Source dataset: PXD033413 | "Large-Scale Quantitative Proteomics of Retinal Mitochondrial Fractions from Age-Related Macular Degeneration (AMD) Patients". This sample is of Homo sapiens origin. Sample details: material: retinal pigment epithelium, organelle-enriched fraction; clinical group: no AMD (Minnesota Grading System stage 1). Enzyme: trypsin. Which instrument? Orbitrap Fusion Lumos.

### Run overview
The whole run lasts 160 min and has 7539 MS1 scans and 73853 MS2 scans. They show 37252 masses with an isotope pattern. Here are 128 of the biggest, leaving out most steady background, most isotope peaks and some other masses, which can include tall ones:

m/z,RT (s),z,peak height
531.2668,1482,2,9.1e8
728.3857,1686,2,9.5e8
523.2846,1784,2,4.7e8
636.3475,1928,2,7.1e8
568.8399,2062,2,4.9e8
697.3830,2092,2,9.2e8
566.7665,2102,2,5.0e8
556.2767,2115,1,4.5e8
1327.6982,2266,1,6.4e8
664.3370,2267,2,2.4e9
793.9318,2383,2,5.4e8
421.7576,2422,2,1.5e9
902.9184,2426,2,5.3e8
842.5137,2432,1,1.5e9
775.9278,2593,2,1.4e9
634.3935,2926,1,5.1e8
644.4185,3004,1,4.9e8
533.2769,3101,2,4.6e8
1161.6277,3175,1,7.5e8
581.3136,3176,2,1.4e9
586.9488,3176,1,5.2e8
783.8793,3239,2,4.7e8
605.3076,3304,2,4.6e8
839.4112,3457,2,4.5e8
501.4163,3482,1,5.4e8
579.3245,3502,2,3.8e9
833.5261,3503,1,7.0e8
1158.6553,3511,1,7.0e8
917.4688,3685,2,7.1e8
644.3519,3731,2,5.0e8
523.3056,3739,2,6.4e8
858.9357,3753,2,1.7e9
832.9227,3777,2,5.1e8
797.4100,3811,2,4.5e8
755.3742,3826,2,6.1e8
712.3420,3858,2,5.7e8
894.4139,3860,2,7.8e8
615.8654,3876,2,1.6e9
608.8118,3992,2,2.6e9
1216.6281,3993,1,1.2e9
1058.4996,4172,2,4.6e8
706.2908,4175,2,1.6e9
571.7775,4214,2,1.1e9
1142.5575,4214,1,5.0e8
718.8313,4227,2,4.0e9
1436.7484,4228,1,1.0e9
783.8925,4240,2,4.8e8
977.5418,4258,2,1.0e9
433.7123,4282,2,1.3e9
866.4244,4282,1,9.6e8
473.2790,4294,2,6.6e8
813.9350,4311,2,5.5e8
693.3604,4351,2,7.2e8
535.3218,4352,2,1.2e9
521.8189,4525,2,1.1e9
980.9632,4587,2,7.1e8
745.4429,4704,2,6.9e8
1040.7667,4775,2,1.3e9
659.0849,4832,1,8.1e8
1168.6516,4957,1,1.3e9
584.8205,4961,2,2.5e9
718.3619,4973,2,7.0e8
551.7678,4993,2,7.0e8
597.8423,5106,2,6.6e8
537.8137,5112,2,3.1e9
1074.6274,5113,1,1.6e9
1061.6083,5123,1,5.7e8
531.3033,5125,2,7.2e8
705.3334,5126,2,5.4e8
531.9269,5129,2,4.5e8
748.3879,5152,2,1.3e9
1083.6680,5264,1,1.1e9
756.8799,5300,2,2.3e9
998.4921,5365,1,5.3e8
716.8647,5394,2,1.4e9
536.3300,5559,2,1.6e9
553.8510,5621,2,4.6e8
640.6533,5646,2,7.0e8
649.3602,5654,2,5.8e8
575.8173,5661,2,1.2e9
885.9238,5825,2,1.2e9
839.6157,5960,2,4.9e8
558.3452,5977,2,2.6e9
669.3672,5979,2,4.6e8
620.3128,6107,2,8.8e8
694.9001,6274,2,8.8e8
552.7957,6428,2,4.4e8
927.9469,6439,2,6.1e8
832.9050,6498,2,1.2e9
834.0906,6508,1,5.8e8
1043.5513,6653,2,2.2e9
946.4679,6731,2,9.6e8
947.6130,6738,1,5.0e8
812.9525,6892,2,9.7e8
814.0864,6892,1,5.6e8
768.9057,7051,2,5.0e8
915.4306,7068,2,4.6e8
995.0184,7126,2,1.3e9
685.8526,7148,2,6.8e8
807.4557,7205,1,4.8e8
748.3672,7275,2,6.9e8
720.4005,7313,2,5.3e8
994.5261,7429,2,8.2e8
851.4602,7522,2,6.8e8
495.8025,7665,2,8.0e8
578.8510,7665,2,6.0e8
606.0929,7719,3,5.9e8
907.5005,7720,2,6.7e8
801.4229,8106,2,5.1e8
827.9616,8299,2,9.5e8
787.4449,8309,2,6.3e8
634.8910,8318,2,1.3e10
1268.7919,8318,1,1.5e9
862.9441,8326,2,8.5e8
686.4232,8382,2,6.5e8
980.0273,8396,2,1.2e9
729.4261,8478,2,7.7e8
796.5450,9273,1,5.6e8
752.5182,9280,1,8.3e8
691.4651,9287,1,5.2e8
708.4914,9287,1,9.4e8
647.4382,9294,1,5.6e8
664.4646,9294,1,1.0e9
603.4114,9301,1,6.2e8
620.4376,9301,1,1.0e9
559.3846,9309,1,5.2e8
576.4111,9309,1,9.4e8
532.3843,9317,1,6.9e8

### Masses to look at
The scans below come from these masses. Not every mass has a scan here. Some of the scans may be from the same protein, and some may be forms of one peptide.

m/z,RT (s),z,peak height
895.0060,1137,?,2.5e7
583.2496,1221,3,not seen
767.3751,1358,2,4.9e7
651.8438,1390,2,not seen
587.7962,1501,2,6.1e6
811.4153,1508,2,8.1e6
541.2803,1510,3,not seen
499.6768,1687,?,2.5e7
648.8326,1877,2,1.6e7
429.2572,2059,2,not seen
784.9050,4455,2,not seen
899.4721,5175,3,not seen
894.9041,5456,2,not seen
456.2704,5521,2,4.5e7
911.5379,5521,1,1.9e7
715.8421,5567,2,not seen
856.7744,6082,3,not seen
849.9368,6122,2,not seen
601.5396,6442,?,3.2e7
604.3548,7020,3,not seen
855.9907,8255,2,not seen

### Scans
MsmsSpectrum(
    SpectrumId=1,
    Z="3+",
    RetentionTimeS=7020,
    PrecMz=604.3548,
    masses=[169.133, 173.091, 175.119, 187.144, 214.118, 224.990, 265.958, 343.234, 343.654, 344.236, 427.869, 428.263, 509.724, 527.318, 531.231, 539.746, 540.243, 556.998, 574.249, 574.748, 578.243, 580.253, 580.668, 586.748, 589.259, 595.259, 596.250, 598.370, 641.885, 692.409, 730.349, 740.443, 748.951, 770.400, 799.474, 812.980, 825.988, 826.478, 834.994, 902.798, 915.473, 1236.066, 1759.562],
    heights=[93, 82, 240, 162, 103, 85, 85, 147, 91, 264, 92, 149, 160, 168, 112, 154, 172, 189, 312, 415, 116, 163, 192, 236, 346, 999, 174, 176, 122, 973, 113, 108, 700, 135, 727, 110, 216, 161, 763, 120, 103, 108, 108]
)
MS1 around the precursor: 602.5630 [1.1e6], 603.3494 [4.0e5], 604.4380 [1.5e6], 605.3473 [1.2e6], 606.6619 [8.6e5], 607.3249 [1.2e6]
Leading candidate: AAATLTSKLYSLLFRR [probable]
Protein: Cytochrome b-c1 complex subunit 9 (UQCR10, Q9UDW1)
What each peak is: AT internal = 173.091 | y1 = 175.119 | b3 = 214.118 | y14+++ = 556.998 | y9++ = 598.370 | y10++ = 641.885 | y11++ = 692.409 | y12-NH3++ = 740.443 | y12++ = 748.951 | y13++ = 799.474 | y14-H2O++ = 825.988 | y14-NH3++ = 826.478 | y14++ = 834.994

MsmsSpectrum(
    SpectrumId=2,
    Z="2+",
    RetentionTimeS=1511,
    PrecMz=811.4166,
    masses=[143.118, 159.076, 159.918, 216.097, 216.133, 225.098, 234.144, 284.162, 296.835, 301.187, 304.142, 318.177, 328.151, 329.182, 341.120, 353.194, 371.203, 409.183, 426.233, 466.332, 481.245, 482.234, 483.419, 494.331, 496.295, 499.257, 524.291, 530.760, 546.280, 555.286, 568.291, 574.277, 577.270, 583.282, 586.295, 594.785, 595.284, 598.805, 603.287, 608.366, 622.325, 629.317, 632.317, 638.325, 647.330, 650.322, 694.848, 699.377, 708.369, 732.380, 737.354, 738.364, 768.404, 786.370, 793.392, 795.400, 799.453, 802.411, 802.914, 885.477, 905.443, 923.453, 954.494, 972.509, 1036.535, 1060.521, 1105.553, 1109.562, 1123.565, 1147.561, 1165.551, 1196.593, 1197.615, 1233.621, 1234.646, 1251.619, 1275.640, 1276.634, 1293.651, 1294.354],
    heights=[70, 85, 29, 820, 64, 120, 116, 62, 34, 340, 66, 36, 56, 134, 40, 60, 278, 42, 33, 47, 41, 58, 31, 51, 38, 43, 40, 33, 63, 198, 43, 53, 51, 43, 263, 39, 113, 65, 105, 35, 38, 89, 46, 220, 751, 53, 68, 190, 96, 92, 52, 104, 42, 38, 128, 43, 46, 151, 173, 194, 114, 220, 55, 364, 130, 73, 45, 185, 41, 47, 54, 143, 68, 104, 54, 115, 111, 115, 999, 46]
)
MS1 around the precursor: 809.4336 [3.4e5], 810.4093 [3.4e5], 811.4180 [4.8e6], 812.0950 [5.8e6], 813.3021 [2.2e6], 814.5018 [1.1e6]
Leading candidate: SAGLPSHSSVISQHSK [confident]
Protein: Alpha-ketoglutarate dehydrogenase component 4 (KGD4, P82909)
What each peak is: b2 = 159.076 | b3 = 216.097 | y2-H2O = 216.133 | SH internal = 225.098 | y2 = 234.144 | a4 = 301.187 | b4 = 329.182 | y3-H2O = 353.194 | y3 = 371.203 | PSHS internal = 409.183 | b5 = 426.233 | y4-H2O = 481.245 | y4-NH3 = 482.234 | y4 = 499.257 | y10-H2O++ = 546.280 | y10++ = 555.286 | y5 = 586.295 | PSHSSV internal = 595.284 | y11++ = 598.805 | a7 = 622.325 | b7-H2O = 632.317 | y12-H2O++ = 638.325 | y12++ = 647.330 | b7 = 650.322 | b14++ = 694.848 | y6 = 699.377 | y14++ = 732.380 | b8 = 737.354 | b15++ = 738.364 | precursor-H2O++ = 802.411 | precursor-H2O++ iso1 = 802.914 | y8 = 885.477 | b10-H2O = 905.443 | b10 = 923.453 | y9-H2O = 954.494 | y9 = 972.509 | b11 = 1036.535 | b12-H2O = 1105.553 | y10 = 1109.562 | b12 = 1123.565 | y11 = 1196.593 | b13-H2O = 1233.621 | b13 = 1251.619 | y12-H2O = 1275.640 | y12-NH3 = 1276.634 | y12 = 1293.651

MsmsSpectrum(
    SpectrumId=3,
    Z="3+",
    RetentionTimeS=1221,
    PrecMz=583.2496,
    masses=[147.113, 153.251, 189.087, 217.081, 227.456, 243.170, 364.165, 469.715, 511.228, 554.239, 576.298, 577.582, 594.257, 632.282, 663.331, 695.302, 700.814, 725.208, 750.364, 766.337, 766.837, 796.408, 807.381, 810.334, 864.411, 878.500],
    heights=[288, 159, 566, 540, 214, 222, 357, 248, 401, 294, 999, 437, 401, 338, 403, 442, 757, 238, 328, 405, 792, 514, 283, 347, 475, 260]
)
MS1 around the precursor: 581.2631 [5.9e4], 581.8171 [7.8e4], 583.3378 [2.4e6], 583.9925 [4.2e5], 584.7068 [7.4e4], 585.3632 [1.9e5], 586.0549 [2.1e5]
Leading candidate: SEMHREPADTTEGC(cam)K [confident]
Protein: Capping protein-inhibiting regulator of actin dynamics (CRACD, Q6ZU35)
What each peak is: y1 = 147.113 | a2 = 189.087 | b2 = 217.081 | y3 = 364.165 | b8++ = 469.715 | y13+++ = 511.228 | y10++ = 554.239 | precursor-NH3+++ = 577.582 | y5 = 594.257 | y11++ = 632.282 | y6 = 695.302 | y12++ = 700.814 | y13++ = 766.337 | y7 = 810.334
Another precursor seems to contribute: VQRPEDASGGSSPSGTSK (3+), giving y6 = 576.298 | y7 = 663.331 | y8 = 750.364 | y9 = 807.381 | y10 = 864.411

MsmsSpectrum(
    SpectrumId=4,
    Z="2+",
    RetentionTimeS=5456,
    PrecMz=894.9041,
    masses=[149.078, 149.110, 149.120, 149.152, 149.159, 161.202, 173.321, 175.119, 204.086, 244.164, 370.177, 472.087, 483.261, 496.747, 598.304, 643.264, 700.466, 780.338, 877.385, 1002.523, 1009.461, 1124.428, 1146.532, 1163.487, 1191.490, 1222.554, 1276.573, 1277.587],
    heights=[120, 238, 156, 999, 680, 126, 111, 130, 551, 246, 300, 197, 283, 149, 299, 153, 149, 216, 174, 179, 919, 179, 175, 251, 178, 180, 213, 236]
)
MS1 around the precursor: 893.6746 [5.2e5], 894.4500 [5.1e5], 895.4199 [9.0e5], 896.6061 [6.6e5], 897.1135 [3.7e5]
Leading candidate: C(pyrocam)LLLC(cam)HPGPC(cam)PPC(cam)PK [possible]
Protein: NF-X1-type zinc finger protein NFXL1 (NFXL1, Q6ZNB6), if the peptide is right
What each peak is: y2 = 244.164 | b3 = 370.177 | b4 = 483.261 | y5 = 598.304 | b6 = 780.338 | b7 = 877.385 | y9 = 1009.461 | y10 = 1146.532 | b10 = 1191.490

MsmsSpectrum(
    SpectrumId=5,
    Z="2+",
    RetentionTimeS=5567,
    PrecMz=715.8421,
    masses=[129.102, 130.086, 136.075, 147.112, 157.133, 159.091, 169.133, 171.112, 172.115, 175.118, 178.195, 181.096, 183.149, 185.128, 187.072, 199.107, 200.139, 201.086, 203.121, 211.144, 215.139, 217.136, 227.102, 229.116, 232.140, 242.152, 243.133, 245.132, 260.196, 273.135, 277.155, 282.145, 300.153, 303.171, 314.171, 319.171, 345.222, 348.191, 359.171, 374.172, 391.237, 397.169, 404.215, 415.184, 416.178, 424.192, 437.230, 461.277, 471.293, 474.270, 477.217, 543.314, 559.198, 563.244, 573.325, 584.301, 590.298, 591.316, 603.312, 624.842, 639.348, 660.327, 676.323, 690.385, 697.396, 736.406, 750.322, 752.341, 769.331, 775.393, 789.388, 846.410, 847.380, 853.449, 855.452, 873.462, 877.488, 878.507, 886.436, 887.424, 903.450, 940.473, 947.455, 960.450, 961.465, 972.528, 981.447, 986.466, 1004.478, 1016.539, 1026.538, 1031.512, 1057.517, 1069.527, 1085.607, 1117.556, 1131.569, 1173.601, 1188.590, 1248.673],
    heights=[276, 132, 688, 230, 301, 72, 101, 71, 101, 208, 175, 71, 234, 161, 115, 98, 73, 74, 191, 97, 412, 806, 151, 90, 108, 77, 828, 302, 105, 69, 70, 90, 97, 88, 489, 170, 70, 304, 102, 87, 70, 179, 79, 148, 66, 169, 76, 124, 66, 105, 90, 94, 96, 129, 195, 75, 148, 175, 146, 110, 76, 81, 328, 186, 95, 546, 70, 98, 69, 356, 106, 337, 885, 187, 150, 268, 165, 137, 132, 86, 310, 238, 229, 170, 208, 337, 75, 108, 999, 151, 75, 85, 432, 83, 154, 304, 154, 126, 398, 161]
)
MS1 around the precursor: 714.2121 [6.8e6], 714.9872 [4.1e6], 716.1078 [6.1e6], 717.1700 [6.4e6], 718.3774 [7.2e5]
Leading candidate: MLEPLPC(cam)WDAAK [confident]
Protein: Inositol-trisphosphate 3-kinase B (ITPKB, P27987)
What each peak is: y1-H2O = 129.102 | y1-NH3 = 130.086 | y1 = 147.112 | imm(W) = 159.091 | y2-H2O = 200.139 | a2 = 217.136 | b2 = 245.132 | b3 = 374.172 | y4 = 404.215 | y7-H2O++ = 415.184 | y7++ = 424.192 | b5 = 584.301 | y5 = 590.298 | y6 = 750.322 | y7 = 847.380 | y8 = 960.450 | y9 = 1057.517
Another precursor seems to contribute: LEALGTGWEELGR (2+), giving y1 = 175.118 | y2 = 232.140 | b2 = 243.133 | b3 = 314.171 | y3 = 345.222 | y4 = 474.270 | y5 = 603.312 | y6 = 789.388 | y7 = 846.410 | y8 = 947.455 | y9 = 1004.478 | y10 = 1117.556

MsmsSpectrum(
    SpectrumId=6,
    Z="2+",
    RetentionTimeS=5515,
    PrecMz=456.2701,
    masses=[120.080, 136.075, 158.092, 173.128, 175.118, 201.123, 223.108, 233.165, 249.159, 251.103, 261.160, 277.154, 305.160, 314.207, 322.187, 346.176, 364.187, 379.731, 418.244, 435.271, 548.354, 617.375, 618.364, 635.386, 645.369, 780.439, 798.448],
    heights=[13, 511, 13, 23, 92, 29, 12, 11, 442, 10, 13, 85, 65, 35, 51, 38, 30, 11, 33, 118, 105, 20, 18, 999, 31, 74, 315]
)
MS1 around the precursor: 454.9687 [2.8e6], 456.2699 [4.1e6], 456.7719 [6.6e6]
Leading candidate: LYSLLFR [confident]
Protein: Cytochrome b-c1 complex subunit 9 (UQCR10, Q9UDW1)
What each peak is: imm(F) = 120.080 | imm(Y) = 136.075 | y1-NH3 = 158.092 | SL-CO internal = 173.128 | y1 = 175.118 | SL internal = 201.123 | YS-CO internal = 223.108 | LF-CO internal = 233.165 | a2 = 249.159 | YS internal = 251.103 | LF internal = 261.160 | b2 = 277.154 | y2-NH3 = 305.160 | SLL internal = 314.207 | y2 = 322.187 | b3-H2O = 346.176 | b3 = 364.187 | y3-NH3 = 418.244 | y3 = 435.271 | y4 = 548.354 | y5-H2O = 617.375 | y5-NH3 = 618.364 | y5 = 635.386 | y6-H2O = 780.439 | y6 = 798.448

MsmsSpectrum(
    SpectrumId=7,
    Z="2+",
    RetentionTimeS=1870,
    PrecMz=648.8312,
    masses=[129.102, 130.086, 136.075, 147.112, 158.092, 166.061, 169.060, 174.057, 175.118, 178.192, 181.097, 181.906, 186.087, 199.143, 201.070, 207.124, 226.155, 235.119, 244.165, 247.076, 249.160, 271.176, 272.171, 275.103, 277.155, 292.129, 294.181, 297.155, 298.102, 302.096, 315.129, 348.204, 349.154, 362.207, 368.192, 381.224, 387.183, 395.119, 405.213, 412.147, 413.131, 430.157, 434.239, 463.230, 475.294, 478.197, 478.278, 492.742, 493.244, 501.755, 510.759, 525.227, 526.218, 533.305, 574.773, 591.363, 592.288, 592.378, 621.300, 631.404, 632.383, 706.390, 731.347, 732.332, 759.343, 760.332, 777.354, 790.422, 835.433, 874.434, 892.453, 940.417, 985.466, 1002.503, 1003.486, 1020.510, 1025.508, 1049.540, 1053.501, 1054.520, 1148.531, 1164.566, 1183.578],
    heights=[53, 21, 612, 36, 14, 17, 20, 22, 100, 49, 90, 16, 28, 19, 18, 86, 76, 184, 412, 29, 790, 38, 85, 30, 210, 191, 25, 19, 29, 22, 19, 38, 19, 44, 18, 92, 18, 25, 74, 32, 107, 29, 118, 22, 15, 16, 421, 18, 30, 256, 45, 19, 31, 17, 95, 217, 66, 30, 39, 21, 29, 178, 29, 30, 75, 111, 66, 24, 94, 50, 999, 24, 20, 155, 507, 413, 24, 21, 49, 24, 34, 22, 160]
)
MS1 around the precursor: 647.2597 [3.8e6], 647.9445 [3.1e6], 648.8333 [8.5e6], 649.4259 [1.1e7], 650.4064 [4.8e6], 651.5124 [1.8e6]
Leading candidate: IYQGEDLPHPK [confident]
Protein: Atlastin-3 (ATL3, Q6DD88)
What each peak is: y1-H2O = 129.102 | y1-NH3 = 130.086 | imm(Y) = 136.075 | y1 = 147.112 | QG-CO internal = 158.092 | QG internal = 186.087 | PH-CO internal = 207.124 | y2-H2O = 226.155 | PH internal = 235.119 | y2 = 244.165 | a2 = 249.160 | b2 = 277.155 | YQ internal = 292.129 | GED internal = 302.096 | QGE internal = 315.129 | LPH internal = 348.204 | YQG internal = 349.154 | y3 = 381.224 | b3 = 405.213 | QGED internal = 430.157 | DLPH internal = 463.230 | y4 = 478.278 | y9-H2O++ = 501.755 | y9++ = 510.759 | y5 = 591.363 | y10++ = 592.288 | y6 = 706.390 | y7 = 835.433 | y8-H2O = 874.434 | y8 = 892.453 | y9-H2O = 1002.503 | y9-NH3 = 1003.486 | y9 = 1020.510 | a9 = 1025.508 | b9 = 1053.501 | y10 = 1183.578

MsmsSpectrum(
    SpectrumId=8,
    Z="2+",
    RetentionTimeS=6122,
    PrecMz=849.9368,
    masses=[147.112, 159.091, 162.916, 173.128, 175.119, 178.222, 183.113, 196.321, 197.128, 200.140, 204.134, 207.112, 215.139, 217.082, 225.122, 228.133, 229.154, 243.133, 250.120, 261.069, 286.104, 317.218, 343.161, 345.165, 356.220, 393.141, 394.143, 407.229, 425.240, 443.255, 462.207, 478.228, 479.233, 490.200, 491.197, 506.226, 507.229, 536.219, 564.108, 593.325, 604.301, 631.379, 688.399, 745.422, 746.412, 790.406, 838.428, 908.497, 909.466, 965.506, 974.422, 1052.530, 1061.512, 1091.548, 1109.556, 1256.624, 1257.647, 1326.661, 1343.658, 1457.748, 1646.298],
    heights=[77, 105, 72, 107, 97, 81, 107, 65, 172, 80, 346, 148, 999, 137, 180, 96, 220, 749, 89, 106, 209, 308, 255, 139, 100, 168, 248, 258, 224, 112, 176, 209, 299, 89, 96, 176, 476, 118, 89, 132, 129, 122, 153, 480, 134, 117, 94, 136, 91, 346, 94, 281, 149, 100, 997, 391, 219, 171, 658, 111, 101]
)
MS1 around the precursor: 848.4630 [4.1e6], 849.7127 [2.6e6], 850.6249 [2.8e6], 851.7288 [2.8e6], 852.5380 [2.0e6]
Leading candidate: EIISFGSGYGGNSLLGK [confident]
Protein: Phosphoenolpyruvate carboxykinase [GTP], mitochondrial (PCK2, Q16822) (or a close relative)
What each peak is: y1 = 147.112 | y2 = 204.134 | a2 = 215.139 | b2-H2O = 225.122 | b2 = 243.133 | y3 = 317.218 | b3 = 356.220 | b4-H2O = 425.240 | b4 = 443.255 | y6 = 631.379 | y7 = 688.399 | y8 = 745.422 | y9 = 908.497 | y10 = 965.506 | y11 = 1052.530 | y12-H2O = 1091.548 | y12 = 1109.556 | y13 = 1256.624 | y14 = 1343.658

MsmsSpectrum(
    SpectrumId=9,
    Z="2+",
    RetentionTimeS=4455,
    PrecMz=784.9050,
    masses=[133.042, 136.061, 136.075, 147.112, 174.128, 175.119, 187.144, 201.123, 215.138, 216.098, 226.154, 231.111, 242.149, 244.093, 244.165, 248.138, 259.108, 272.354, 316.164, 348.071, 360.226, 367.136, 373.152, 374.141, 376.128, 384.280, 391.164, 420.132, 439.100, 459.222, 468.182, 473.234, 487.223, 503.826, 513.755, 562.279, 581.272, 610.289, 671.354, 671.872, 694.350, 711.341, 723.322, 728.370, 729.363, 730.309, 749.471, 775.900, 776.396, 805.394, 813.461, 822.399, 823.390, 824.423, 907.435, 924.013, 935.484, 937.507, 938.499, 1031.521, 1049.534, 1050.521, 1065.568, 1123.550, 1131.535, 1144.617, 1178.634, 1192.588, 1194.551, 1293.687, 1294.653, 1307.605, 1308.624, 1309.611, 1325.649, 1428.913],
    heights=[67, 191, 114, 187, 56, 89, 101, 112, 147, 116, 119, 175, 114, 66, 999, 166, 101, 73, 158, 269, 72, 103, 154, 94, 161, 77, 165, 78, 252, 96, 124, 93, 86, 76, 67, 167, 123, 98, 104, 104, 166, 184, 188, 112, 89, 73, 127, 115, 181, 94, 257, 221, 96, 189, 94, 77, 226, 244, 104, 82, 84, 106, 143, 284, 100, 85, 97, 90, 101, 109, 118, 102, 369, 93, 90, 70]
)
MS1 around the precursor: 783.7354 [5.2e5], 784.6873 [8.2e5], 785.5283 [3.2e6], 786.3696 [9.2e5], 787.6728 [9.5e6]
Leading candidate: QFDIQLLTHNDPK [confident]
Protein: Glutamate--cysteine ligase regulatory subunit (GCLM, P48507)
What each peak is: y1 = 147.112 | y2-H2O = 226.154 | y2 = 244.165 | a2 = 248.138 | b2-NH3 = 259.108 | HND internal = 367.136 | b3-H2O = 373.152 | b3 = 391.164 | THND internal = 468.182 | y4 = 473.234 | b4-NH3 = 487.223 | y5 = 610.289 | y6 = 711.341 | precursor-H2O++ = 775.900 | precursor-NH3++ = 776.396 | y7 = 824.423 | y8 = 937.507 | y9 = 1065.568 | y11 = 1293.687 | b11-NH3 = 1308.624 | b11 = 1325.649

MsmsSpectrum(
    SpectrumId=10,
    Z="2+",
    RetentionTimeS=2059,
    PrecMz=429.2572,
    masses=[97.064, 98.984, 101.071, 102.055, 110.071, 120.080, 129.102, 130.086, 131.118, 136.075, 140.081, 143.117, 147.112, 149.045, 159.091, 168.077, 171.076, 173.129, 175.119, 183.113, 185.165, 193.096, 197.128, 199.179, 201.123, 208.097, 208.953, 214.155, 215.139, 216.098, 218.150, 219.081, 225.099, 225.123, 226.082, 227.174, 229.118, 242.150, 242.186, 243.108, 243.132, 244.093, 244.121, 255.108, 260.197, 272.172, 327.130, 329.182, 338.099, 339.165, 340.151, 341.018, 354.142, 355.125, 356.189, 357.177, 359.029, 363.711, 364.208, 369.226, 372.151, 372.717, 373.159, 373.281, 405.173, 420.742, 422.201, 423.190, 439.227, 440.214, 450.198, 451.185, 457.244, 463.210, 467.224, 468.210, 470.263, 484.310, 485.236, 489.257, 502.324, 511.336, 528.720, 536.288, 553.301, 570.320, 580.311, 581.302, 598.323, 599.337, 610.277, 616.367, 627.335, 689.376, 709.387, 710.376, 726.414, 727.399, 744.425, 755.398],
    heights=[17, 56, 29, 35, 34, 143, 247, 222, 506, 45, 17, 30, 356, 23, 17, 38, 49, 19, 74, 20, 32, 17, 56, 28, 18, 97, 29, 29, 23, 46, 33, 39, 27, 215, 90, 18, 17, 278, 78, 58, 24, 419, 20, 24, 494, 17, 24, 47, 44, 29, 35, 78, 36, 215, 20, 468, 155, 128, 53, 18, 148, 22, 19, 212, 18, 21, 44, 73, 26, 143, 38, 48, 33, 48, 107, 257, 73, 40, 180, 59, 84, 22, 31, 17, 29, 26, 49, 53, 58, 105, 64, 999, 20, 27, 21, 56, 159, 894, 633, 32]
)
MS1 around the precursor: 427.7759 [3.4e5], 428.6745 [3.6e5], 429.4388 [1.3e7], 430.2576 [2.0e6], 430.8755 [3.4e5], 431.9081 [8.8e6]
Leading candidate: LQNEILK [confident]
Protein: Cytoskeleton-associated protein 4 (CKAP4, Q07065)
What each peak is: imm(Q) = 101.071 | imm(E) = 102.055 | y1-H2O = 129.102 | y1-NH3 = 130.086 | y1 = 147.112 | IL-CO internal = 199.179 | a2 = 214.155 | EI-CO internal = 215.139 | NE-CO internal = 216.098 | b2-NH3 = 225.123 | NE-H2O internal = 226.082 | IL internal = 227.174 | b2 = 242.150 | y2-H2O = 242.186 | QN internal = 243.108 | EI internal = 243.132 | NE internal = 244.093 | y2 = 260.197 | b3-NH3 = 339.165 | QNE-H2O internal = 354.142 | b3 = 356.189 | NEI internal = 357.177 | y6-H2O++ = 363.711 | QNE internal = 372.151 | y6++ = 372.717 | y3 = 373.281 | precursor-NH3++ = 420.742 | a4 = 457.244 | b4-H2O = 467.224 | b4-NH3 = 468.210 | NEIL internal = 470.263 | y4-H2O = 484.310 | b4 = 485.236 | y4 = 502.324 | b5-H2O = 580.311 | b5 = 598.323 | y5-NH3 = 599.337 | y5 = 616.367 | y6-H2O = 726.414 | y6-NH3 = 727.399 | y6 = 744.425

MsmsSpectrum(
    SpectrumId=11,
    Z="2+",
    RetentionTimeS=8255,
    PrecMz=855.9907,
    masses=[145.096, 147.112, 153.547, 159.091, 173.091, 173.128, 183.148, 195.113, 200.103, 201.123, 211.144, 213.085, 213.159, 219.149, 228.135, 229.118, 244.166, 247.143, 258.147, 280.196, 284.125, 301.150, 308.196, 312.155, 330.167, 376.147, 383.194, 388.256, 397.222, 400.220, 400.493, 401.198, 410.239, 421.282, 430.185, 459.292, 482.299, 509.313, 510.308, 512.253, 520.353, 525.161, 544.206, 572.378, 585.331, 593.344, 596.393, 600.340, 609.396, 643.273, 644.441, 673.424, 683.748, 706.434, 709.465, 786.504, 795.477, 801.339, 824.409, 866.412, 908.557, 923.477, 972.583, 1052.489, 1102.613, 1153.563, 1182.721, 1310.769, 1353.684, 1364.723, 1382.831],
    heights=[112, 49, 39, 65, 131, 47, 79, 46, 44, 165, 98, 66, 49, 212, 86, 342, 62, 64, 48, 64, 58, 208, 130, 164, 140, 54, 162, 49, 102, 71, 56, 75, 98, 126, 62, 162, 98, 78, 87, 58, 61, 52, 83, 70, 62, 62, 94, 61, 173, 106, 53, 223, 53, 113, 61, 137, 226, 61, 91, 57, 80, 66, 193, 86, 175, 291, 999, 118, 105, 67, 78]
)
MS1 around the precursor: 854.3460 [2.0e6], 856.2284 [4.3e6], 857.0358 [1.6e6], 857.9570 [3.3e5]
Leading candidate: VETAQPLWITLALQK [confident]
Protein: Capping protein-inhibiting regulator of actin dynamics (CRACD, Q6ZU35)
What each peak is: y1 = 147.112 | imm(W) = 159.091 | a2 = 201.123 | b2 = 229.118 | y2-NH3 = 258.147 | TAQ internal = 301.150 | b3-H2O = 312.155 | b3 = 330.167 | b4-H2O = 383.194 | y3 = 388.256 | PLW internal = 397.222 | b4 = 401.198 | AQPL internal = 410.239 | y4 = 459.292 | PLWI internal = 510.308 | y5 = 572.378 | y6 = 673.424 | y7 = 786.504 | y8 = 972.583 | y10 = 1182.721 | y11 = 1310.769

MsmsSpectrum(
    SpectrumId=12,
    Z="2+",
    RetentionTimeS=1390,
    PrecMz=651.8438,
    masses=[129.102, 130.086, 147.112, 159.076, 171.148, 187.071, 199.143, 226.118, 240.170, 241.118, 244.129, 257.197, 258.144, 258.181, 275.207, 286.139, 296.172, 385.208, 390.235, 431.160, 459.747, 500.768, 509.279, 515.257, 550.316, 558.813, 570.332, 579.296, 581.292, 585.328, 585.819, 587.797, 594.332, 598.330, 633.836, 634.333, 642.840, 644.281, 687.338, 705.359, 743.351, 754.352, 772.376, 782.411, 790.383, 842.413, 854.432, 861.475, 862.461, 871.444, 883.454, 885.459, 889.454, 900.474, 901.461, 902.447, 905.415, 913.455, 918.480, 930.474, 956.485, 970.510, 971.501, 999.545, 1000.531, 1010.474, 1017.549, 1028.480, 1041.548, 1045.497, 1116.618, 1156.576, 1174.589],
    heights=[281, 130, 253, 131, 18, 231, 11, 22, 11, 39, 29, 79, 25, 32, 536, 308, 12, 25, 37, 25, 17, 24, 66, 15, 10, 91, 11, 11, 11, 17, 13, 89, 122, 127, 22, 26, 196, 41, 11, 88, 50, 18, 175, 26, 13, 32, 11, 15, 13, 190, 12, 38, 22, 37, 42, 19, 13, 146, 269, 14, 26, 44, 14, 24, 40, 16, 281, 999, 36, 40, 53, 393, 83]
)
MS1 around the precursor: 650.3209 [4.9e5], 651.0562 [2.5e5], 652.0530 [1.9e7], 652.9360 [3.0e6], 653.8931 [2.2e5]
Leading candidate: DAVVGRPSMDKK [confident]
Protein: Atlastin-3 (ATL3, Q6DD88)
What each peak is: y1-H2O = 129.102 | y1-NH3 = 130.086 | y1 = 147.112 | a2 = 159.076 | VV-CO internal = 171.148 | b2 = 187.071 | VV internal = 199.143 | DK internal = 244.129 | y2-H2O = 257.197 | a3 = 258.144 | y2-NH3 = 258.181 | y2 = 275.207 | b3 = 286.139 | b4 = 385.208 | y3 = 390.235 | PSMD internal = 431.160 | y8++ = 459.747 | y9-NH3++ = 500.768 | y9++ = 509.279 | y10++ = 558.813 | a6 = 570.332 | y11-H2O++ = 585.328 | y11-NH3++ = 585.819 | y11++ = 594.332 | b6 = 598.330 | precursor-H2O++ = 642.840 | y6 = 705.359 | b8 = 782.411 | a9 = 885.459 | y8-H2O = 900.474 | y8-NH3 = 901.461 | b9 = 913.455 | y8 = 918.480 | y9-H2O = 999.545 | y9-NH3 = 1000.531 | b10-H2O = 1010.474 | y9 = 1017.549 | b10 = 1028.480 | y10 = 1116.618 | b11 = 1156.576

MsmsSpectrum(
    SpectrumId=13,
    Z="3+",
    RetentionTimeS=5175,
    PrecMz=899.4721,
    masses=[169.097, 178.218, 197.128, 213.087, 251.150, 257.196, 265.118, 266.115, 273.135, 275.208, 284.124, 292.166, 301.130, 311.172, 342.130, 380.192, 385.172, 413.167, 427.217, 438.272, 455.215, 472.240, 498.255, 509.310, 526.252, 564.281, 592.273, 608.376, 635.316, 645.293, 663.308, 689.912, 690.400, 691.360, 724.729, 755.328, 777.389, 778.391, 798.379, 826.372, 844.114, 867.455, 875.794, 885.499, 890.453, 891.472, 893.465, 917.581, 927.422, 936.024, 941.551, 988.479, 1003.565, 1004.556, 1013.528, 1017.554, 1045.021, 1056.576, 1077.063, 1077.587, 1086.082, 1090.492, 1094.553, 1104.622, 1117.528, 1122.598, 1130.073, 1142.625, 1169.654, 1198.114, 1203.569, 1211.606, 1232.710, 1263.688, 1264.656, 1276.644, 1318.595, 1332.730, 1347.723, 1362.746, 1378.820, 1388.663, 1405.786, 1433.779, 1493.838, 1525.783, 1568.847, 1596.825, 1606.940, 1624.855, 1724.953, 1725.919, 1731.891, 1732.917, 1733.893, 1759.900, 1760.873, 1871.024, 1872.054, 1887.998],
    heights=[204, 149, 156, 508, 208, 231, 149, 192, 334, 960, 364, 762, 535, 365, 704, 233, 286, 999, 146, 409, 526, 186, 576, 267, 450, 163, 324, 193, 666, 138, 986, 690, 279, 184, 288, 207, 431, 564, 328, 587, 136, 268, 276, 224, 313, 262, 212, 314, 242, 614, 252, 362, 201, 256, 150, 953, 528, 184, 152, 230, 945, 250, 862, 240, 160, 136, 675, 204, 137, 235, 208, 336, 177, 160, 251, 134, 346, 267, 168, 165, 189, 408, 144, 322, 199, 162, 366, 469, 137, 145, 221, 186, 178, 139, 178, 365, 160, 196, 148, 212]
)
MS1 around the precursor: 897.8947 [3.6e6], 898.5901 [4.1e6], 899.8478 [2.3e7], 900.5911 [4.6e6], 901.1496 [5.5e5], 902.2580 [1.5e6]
Leading candidate: APDELHYTYLDTFGRPVIVAYKK [probable]
Protein: Dolichyl-diphosphooligosaccharide--protein glycosyltransferase subunit 1 (RPN1, P04843)
What each peak is: b2 = 169.097 | PV internal = 197.128 | PD internal = 213.087 | LH internal = 251.150 | y2-H2O = 257.196 | YT internal = 265.118 | b3-H2O = 266.115 | HY-CO internal = 273.135 | y2 = 275.208 | b3 = 284.124 | YK internal = 292.166 | HY internal = 301.130 | PDE internal = 342.130 | ELH internal = 380.192 | a4 = 385.172 | b4 = 413.167 | y3 = 438.272 | PDEL internal = 455.215 | a5 = 498.255 | y4 = 509.310 | b5 = 526.252 | PDELH internal = 592.273 | y5 = 608.376 | a6 = 635.316 | b6-H2O = 645.293 | b6 = 663.308 | y12++ = 689.912 | a7 = 798.379 | b7 = 826.372 | y22+++ = 875.794 | y15++ = 885.499 | precursor-H2O+++ = 893.465 | y8 = 917.581 | b8 = 927.422 | y16++ = 936.024 | b17++ = 988.479 | y17++ = 1017.554 | b18++ = 1045.021 | y18++ = 1086.082 | b9 = 1090.492 | b19++ = 1094.553 | b20++ = 1130.073 | y19++ = 1142.625 | b10 = 1203.569 | b21++ = 1211.606 | y21++ = 1264.656 | b11 = 1318.595 | y12 = 1378.820 | y13 = 1493.838 | y14 = 1606.940 | y16 = 1871.024

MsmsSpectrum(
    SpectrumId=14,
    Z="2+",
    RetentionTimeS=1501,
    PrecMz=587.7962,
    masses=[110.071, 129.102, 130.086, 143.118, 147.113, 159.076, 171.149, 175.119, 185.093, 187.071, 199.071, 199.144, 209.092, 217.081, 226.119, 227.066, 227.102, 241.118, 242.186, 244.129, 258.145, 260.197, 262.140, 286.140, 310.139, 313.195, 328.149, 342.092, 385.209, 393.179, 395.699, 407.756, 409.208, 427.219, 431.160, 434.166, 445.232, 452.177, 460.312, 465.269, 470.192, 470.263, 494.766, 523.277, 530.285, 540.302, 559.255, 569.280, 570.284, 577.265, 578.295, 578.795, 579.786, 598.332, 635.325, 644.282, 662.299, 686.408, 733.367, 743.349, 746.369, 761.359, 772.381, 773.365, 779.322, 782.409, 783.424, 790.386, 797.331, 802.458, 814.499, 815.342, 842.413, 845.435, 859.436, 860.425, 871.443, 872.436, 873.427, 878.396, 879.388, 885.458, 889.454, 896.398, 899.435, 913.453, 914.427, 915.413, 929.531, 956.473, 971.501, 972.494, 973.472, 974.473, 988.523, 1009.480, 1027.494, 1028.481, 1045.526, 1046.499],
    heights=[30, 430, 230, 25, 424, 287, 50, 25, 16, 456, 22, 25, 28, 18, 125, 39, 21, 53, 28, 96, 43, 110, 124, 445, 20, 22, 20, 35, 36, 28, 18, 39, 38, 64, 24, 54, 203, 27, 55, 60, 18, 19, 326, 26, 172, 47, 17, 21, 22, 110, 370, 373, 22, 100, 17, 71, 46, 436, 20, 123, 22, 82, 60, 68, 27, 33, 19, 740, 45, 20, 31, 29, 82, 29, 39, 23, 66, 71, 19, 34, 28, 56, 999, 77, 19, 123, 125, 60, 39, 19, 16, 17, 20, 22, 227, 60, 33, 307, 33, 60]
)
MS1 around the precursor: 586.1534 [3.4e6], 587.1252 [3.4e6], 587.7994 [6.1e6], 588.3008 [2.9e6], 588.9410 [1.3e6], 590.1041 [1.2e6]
Against scan 12, this peptide measures about 128.10 Da lighter. Shared peaks include that scan's b2, b3, b4, b6, b8, b9, b10 and y1. Shifted by that mass, divided by the ion's charge: that scan's y3 to 262.140 (y2 here), y6 to 577.265 (y5 here), y8 to 790.386 (y7 here), y8++ to 395.699 (y7++ here), y9 to 889.454 (y8 here).
Leading candidate: DAVVGRPSMDK [confident]
Protein: Atlastin-3 (ATL3, Q6DD88)
What each peak is: y1-H2O = 129.102 | y1-NH3 = 130.086 | y1 = 147.113 | a2 = 159.076 | VV-CO internal = 171.149 | PS internal = 185.093 | b2 = 187.071 | VV internal = 199.144 | y2-H2O = 244.129 | a3 = 258.145 | y2 = 262.140 | b3 = 286.140 | VGR internal = 313.195 | b4 = 385.209 | y3 = 393.179 | y7++ = 395.699 | PSMD internal = 431.160 | y8++ = 445.232 | y9++ = 494.766 | y10++ = 530.285 | y5-H2O = 559.255 | y5 = 577.265 | precursor-H2O++ = 578.795 | b6 = 598.332 | y6 = 733.367 | y7-H2O = 772.381 | y7-NH3 = 773.365 | b8 = 782.409 | y7 = 790.386 | y8-H2O = 871.443 | y8-NH3 = 872.436 | a9 = 885.458 | y8 = 889.454 | b9 = 913.453 | y9-NH3 = 971.501 | y9 = 988.523 | b10 = 1028.481

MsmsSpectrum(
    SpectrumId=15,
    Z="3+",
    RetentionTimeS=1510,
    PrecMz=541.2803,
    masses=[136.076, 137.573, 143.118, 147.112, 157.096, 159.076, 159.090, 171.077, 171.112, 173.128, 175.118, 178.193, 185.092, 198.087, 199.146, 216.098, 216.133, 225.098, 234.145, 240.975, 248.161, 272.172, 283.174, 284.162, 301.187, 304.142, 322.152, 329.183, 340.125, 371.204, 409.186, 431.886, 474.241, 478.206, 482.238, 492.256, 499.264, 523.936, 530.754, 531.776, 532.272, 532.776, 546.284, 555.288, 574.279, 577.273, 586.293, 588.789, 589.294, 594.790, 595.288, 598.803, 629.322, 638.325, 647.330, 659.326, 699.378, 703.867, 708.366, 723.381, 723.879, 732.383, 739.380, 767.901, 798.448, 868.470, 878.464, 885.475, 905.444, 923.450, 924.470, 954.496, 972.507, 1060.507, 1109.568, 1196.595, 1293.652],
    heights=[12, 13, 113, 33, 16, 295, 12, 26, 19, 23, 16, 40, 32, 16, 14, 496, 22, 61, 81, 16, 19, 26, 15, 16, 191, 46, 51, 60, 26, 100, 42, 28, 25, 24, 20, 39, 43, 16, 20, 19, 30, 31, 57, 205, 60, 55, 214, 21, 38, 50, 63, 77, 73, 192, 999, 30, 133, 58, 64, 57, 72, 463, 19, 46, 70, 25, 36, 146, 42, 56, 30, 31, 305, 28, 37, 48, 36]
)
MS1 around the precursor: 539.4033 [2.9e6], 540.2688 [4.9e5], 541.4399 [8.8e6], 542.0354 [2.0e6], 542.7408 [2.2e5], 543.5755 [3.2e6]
Same neutral mass as scan 2, in a different charge state and at about the same time. The peaks in common include scan 2's y9, y10, y10++, y11, y11++, y12, y12++ and y14++.
Leading candidate: SAGLPSHSSVISQHSK [confident]
Protein: Alpha-ketoglutarate dehydrogenase component 4 (KGD4, P82909)
What each peak is: GL-CO internal = 143.118 | y1 = 147.112 | PS-CO internal = 157.096 | b2 = 159.076 | GL internal = 171.112 | PS internal = 185.092 | b3-H2O = 198.087 | b3 = 216.098 | y2-H2O = 216.133 | SH internal = 225.098 | y2 = 234.145 | a4 = 301.187 | PSH-H2O internal = 304.142 | PSH internal = 322.152 | b4 = 329.183 | y3 = 371.204 | y4-NH3 = 482.238 | y4 = 499.264 | y10-H2O++ = 546.284 | y10++ = 555.288 | y5 = 586.293 | y11++ = 598.803 | y12-H2O++ = 638.325 | y12++ = 647.330 | y6 = 699.378 | y13++ = 703.867 | y14-H2O++ = 723.381 | y14-H2O++ iso1 = 723.879 | y14++ = 732.383 | y15++ = 767.901 | y7 = 798.448 | y8 = 885.475 | b10-H2O = 905.444 | b10 = 923.450 | y9-H2O = 954.496 | y9 = 972.507 | y10 = 1109.568 | y11 = 1196.595 | y12 = 1293.652

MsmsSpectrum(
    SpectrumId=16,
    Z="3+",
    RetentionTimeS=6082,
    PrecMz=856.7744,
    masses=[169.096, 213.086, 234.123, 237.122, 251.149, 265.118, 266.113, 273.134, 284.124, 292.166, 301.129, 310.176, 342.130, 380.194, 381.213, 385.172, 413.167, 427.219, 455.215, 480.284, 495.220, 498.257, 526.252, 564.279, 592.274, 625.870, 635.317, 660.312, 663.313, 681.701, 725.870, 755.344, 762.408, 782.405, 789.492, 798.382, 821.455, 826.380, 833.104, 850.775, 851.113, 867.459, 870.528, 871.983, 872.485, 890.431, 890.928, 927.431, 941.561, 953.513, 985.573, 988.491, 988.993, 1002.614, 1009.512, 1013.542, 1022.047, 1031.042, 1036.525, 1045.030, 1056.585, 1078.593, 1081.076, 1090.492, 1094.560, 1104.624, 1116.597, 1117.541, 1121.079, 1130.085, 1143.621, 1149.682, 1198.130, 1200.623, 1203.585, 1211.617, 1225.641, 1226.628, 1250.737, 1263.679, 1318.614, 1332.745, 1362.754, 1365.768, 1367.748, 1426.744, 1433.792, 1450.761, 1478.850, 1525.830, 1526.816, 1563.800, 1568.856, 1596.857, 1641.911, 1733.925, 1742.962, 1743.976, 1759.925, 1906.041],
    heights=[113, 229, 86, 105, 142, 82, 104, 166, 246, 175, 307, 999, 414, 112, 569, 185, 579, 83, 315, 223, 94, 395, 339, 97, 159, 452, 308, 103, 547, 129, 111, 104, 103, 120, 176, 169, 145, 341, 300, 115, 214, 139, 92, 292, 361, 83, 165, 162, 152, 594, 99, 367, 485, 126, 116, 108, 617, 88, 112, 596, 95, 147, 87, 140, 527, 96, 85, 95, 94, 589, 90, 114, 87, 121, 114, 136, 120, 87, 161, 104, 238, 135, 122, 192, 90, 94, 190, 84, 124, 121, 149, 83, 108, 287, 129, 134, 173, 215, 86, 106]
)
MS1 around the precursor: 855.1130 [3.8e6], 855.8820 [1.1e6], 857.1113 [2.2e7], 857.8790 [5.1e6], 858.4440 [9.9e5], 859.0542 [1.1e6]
Relative to scan 13, this peptide measures about 128.09 Da lighter. Recurring here: scan 13's b9, b10, b11, b17++, b18++, b19++, b20++ and b21++. Shifted by that mass: scan 13's y3 to 310.176 (y2 here), y4 to 381.213 (y3 here), y5 to 480.284 (y4 here), y8 to 789.492 (y7 here), y12 to 1250.737 (y11 here).
Leading candidate: APDELHYTYLDTFGRPVIVAYK [confident]
Protein: Dolichyl-diphosphooligosaccharide--protein glycosyltransferase subunit 1 (RPN1, P04843)
What each peak is: b2 = 169.096 | PD internal = 213.086 | YT internal = 265.118 | b3-H2O = 266.113 | HY-CO internal = 273.134 | b3 = 284.124 | y2-H2O = 292.166 | HY internal = 301.129 | y2 = 310.176 | PDE internal = 342.130 | ELH internal = 380.194 | y3 = 381.213 | a4 = 385.172 | b4 = 413.167 | b8-H2O++ = 455.215 | y4 = 480.284 | DELH internal = 495.220 | a5 = 498.257 | b5 = 526.252 | PDELH internal = 592.274 | y11++ = 625.870 | a6 = 635.317 | b6 = 663.313 | PDELHY internal = 755.344 | y19+++ = 762.408 | y7 = 789.492 | a7 = 798.382 | y14++ = 821.455 | b7 = 826.380 | y21+++ = 833.104 | precursor-H2O+++ = 850.775 | precursor-NH3+++ = 851.113 | y15++ = 871.983 | y15++ iso1 = 872.485 | b15++ = 890.431 | b15++ iso1 = 890.928 | b8 = 927.431 | y16++ = 953.513 | y9-NH3 = 985.573 | b17++ = 988.491 | b17++ iso1 = 988.993 | y9 = 1002.614 | y17-NH3++ = 1013.542 | y17++ = 1022.047 | b18-NH3++ = 1036.525 | b18++ = 1045.030 | y18++ = 1078.593 | b9 = 1090.492 | b19++ = 1094.560 | b20-H2O++ = 1121.079 | b20++ = 1130.085 | y10 = 1149.682 | y20++ = 1200.623 | b10 = 1203.585 | b21++ = 1211.617 | y11 = 1250.737 | b11 = 1318.614 | y12 = 1365.768 | y13 = 1478.850 | y14 = 1641.911 | y15 = 1742.962 | y15 iso1 = 1743.976 | y16 = 1906.041

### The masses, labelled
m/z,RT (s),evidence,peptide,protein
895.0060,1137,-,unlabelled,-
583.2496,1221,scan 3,SEMHREPADTTEGC(cam)K,CRACD
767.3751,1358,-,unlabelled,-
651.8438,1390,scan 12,DAVVGRPSMDKK,ATL3
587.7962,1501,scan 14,DAVVGRPSMDK,ATL3
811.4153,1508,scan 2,SAGLPSHSSVISQHSK,KGD4
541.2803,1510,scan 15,SAGLPSHSSVISQHSK,KGD4
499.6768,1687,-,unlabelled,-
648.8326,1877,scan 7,IYQGEDLPHPK,ATL3
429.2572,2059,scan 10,LQNEILK,CKAP4
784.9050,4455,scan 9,QFDIQLLTHNDPK,GCLM
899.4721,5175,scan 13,APDELHYTYLDTFGRPVIVAYKK,RPN1
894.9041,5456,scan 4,C(pyrocam)LLLC(cam)HPGPC(cam)PPC(cam)PK (only a guess),"NFXL1, if the peptide is right"
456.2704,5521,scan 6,LYSLLFR,UQCR10
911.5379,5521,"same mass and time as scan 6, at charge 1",LYSLLFR,UQCR10
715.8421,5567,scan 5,MLEPLPC(cam)WDAAK,ITPKB
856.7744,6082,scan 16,APDELHYTYLDTFGRPVIVAYK,RPN1
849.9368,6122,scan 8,EIISFGSGYGGNSLLGK,PCK2 (or a close relative)
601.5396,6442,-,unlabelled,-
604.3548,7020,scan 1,AAATLTSKLYSLLFRR,UQCR10
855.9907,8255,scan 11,VETAQPLWITLALQK,CRACD

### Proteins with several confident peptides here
- Scans 1 and 6: 2 peptides of Cytochrome b-c1 complex subunit 9 (UQCR10, Q9UDW1). These scans cover residues 2-17 of its 63 residues.
- Scans 3 and 11: 2 peptides of Capping protein-inhibiting regulator of actin dynamics (CRACD, Q6ZU35). These scans cover residues 776-790 and 1082-1096 of its 1233 residues.
- Scans 7, 12 and 14: 3 peptides of Atlastin-3 (ATL3, Q6DD88). These scans cover residues 331-341 and 528-539 of its 541 residues.
- Scans 13 and 16: 2 peptides of Dolichyl-diphosphooligosaccharide--protein glycosyltransferase subunit 1 (RPN1, P04843). These scans cover residues 392-414 of its 607 residues.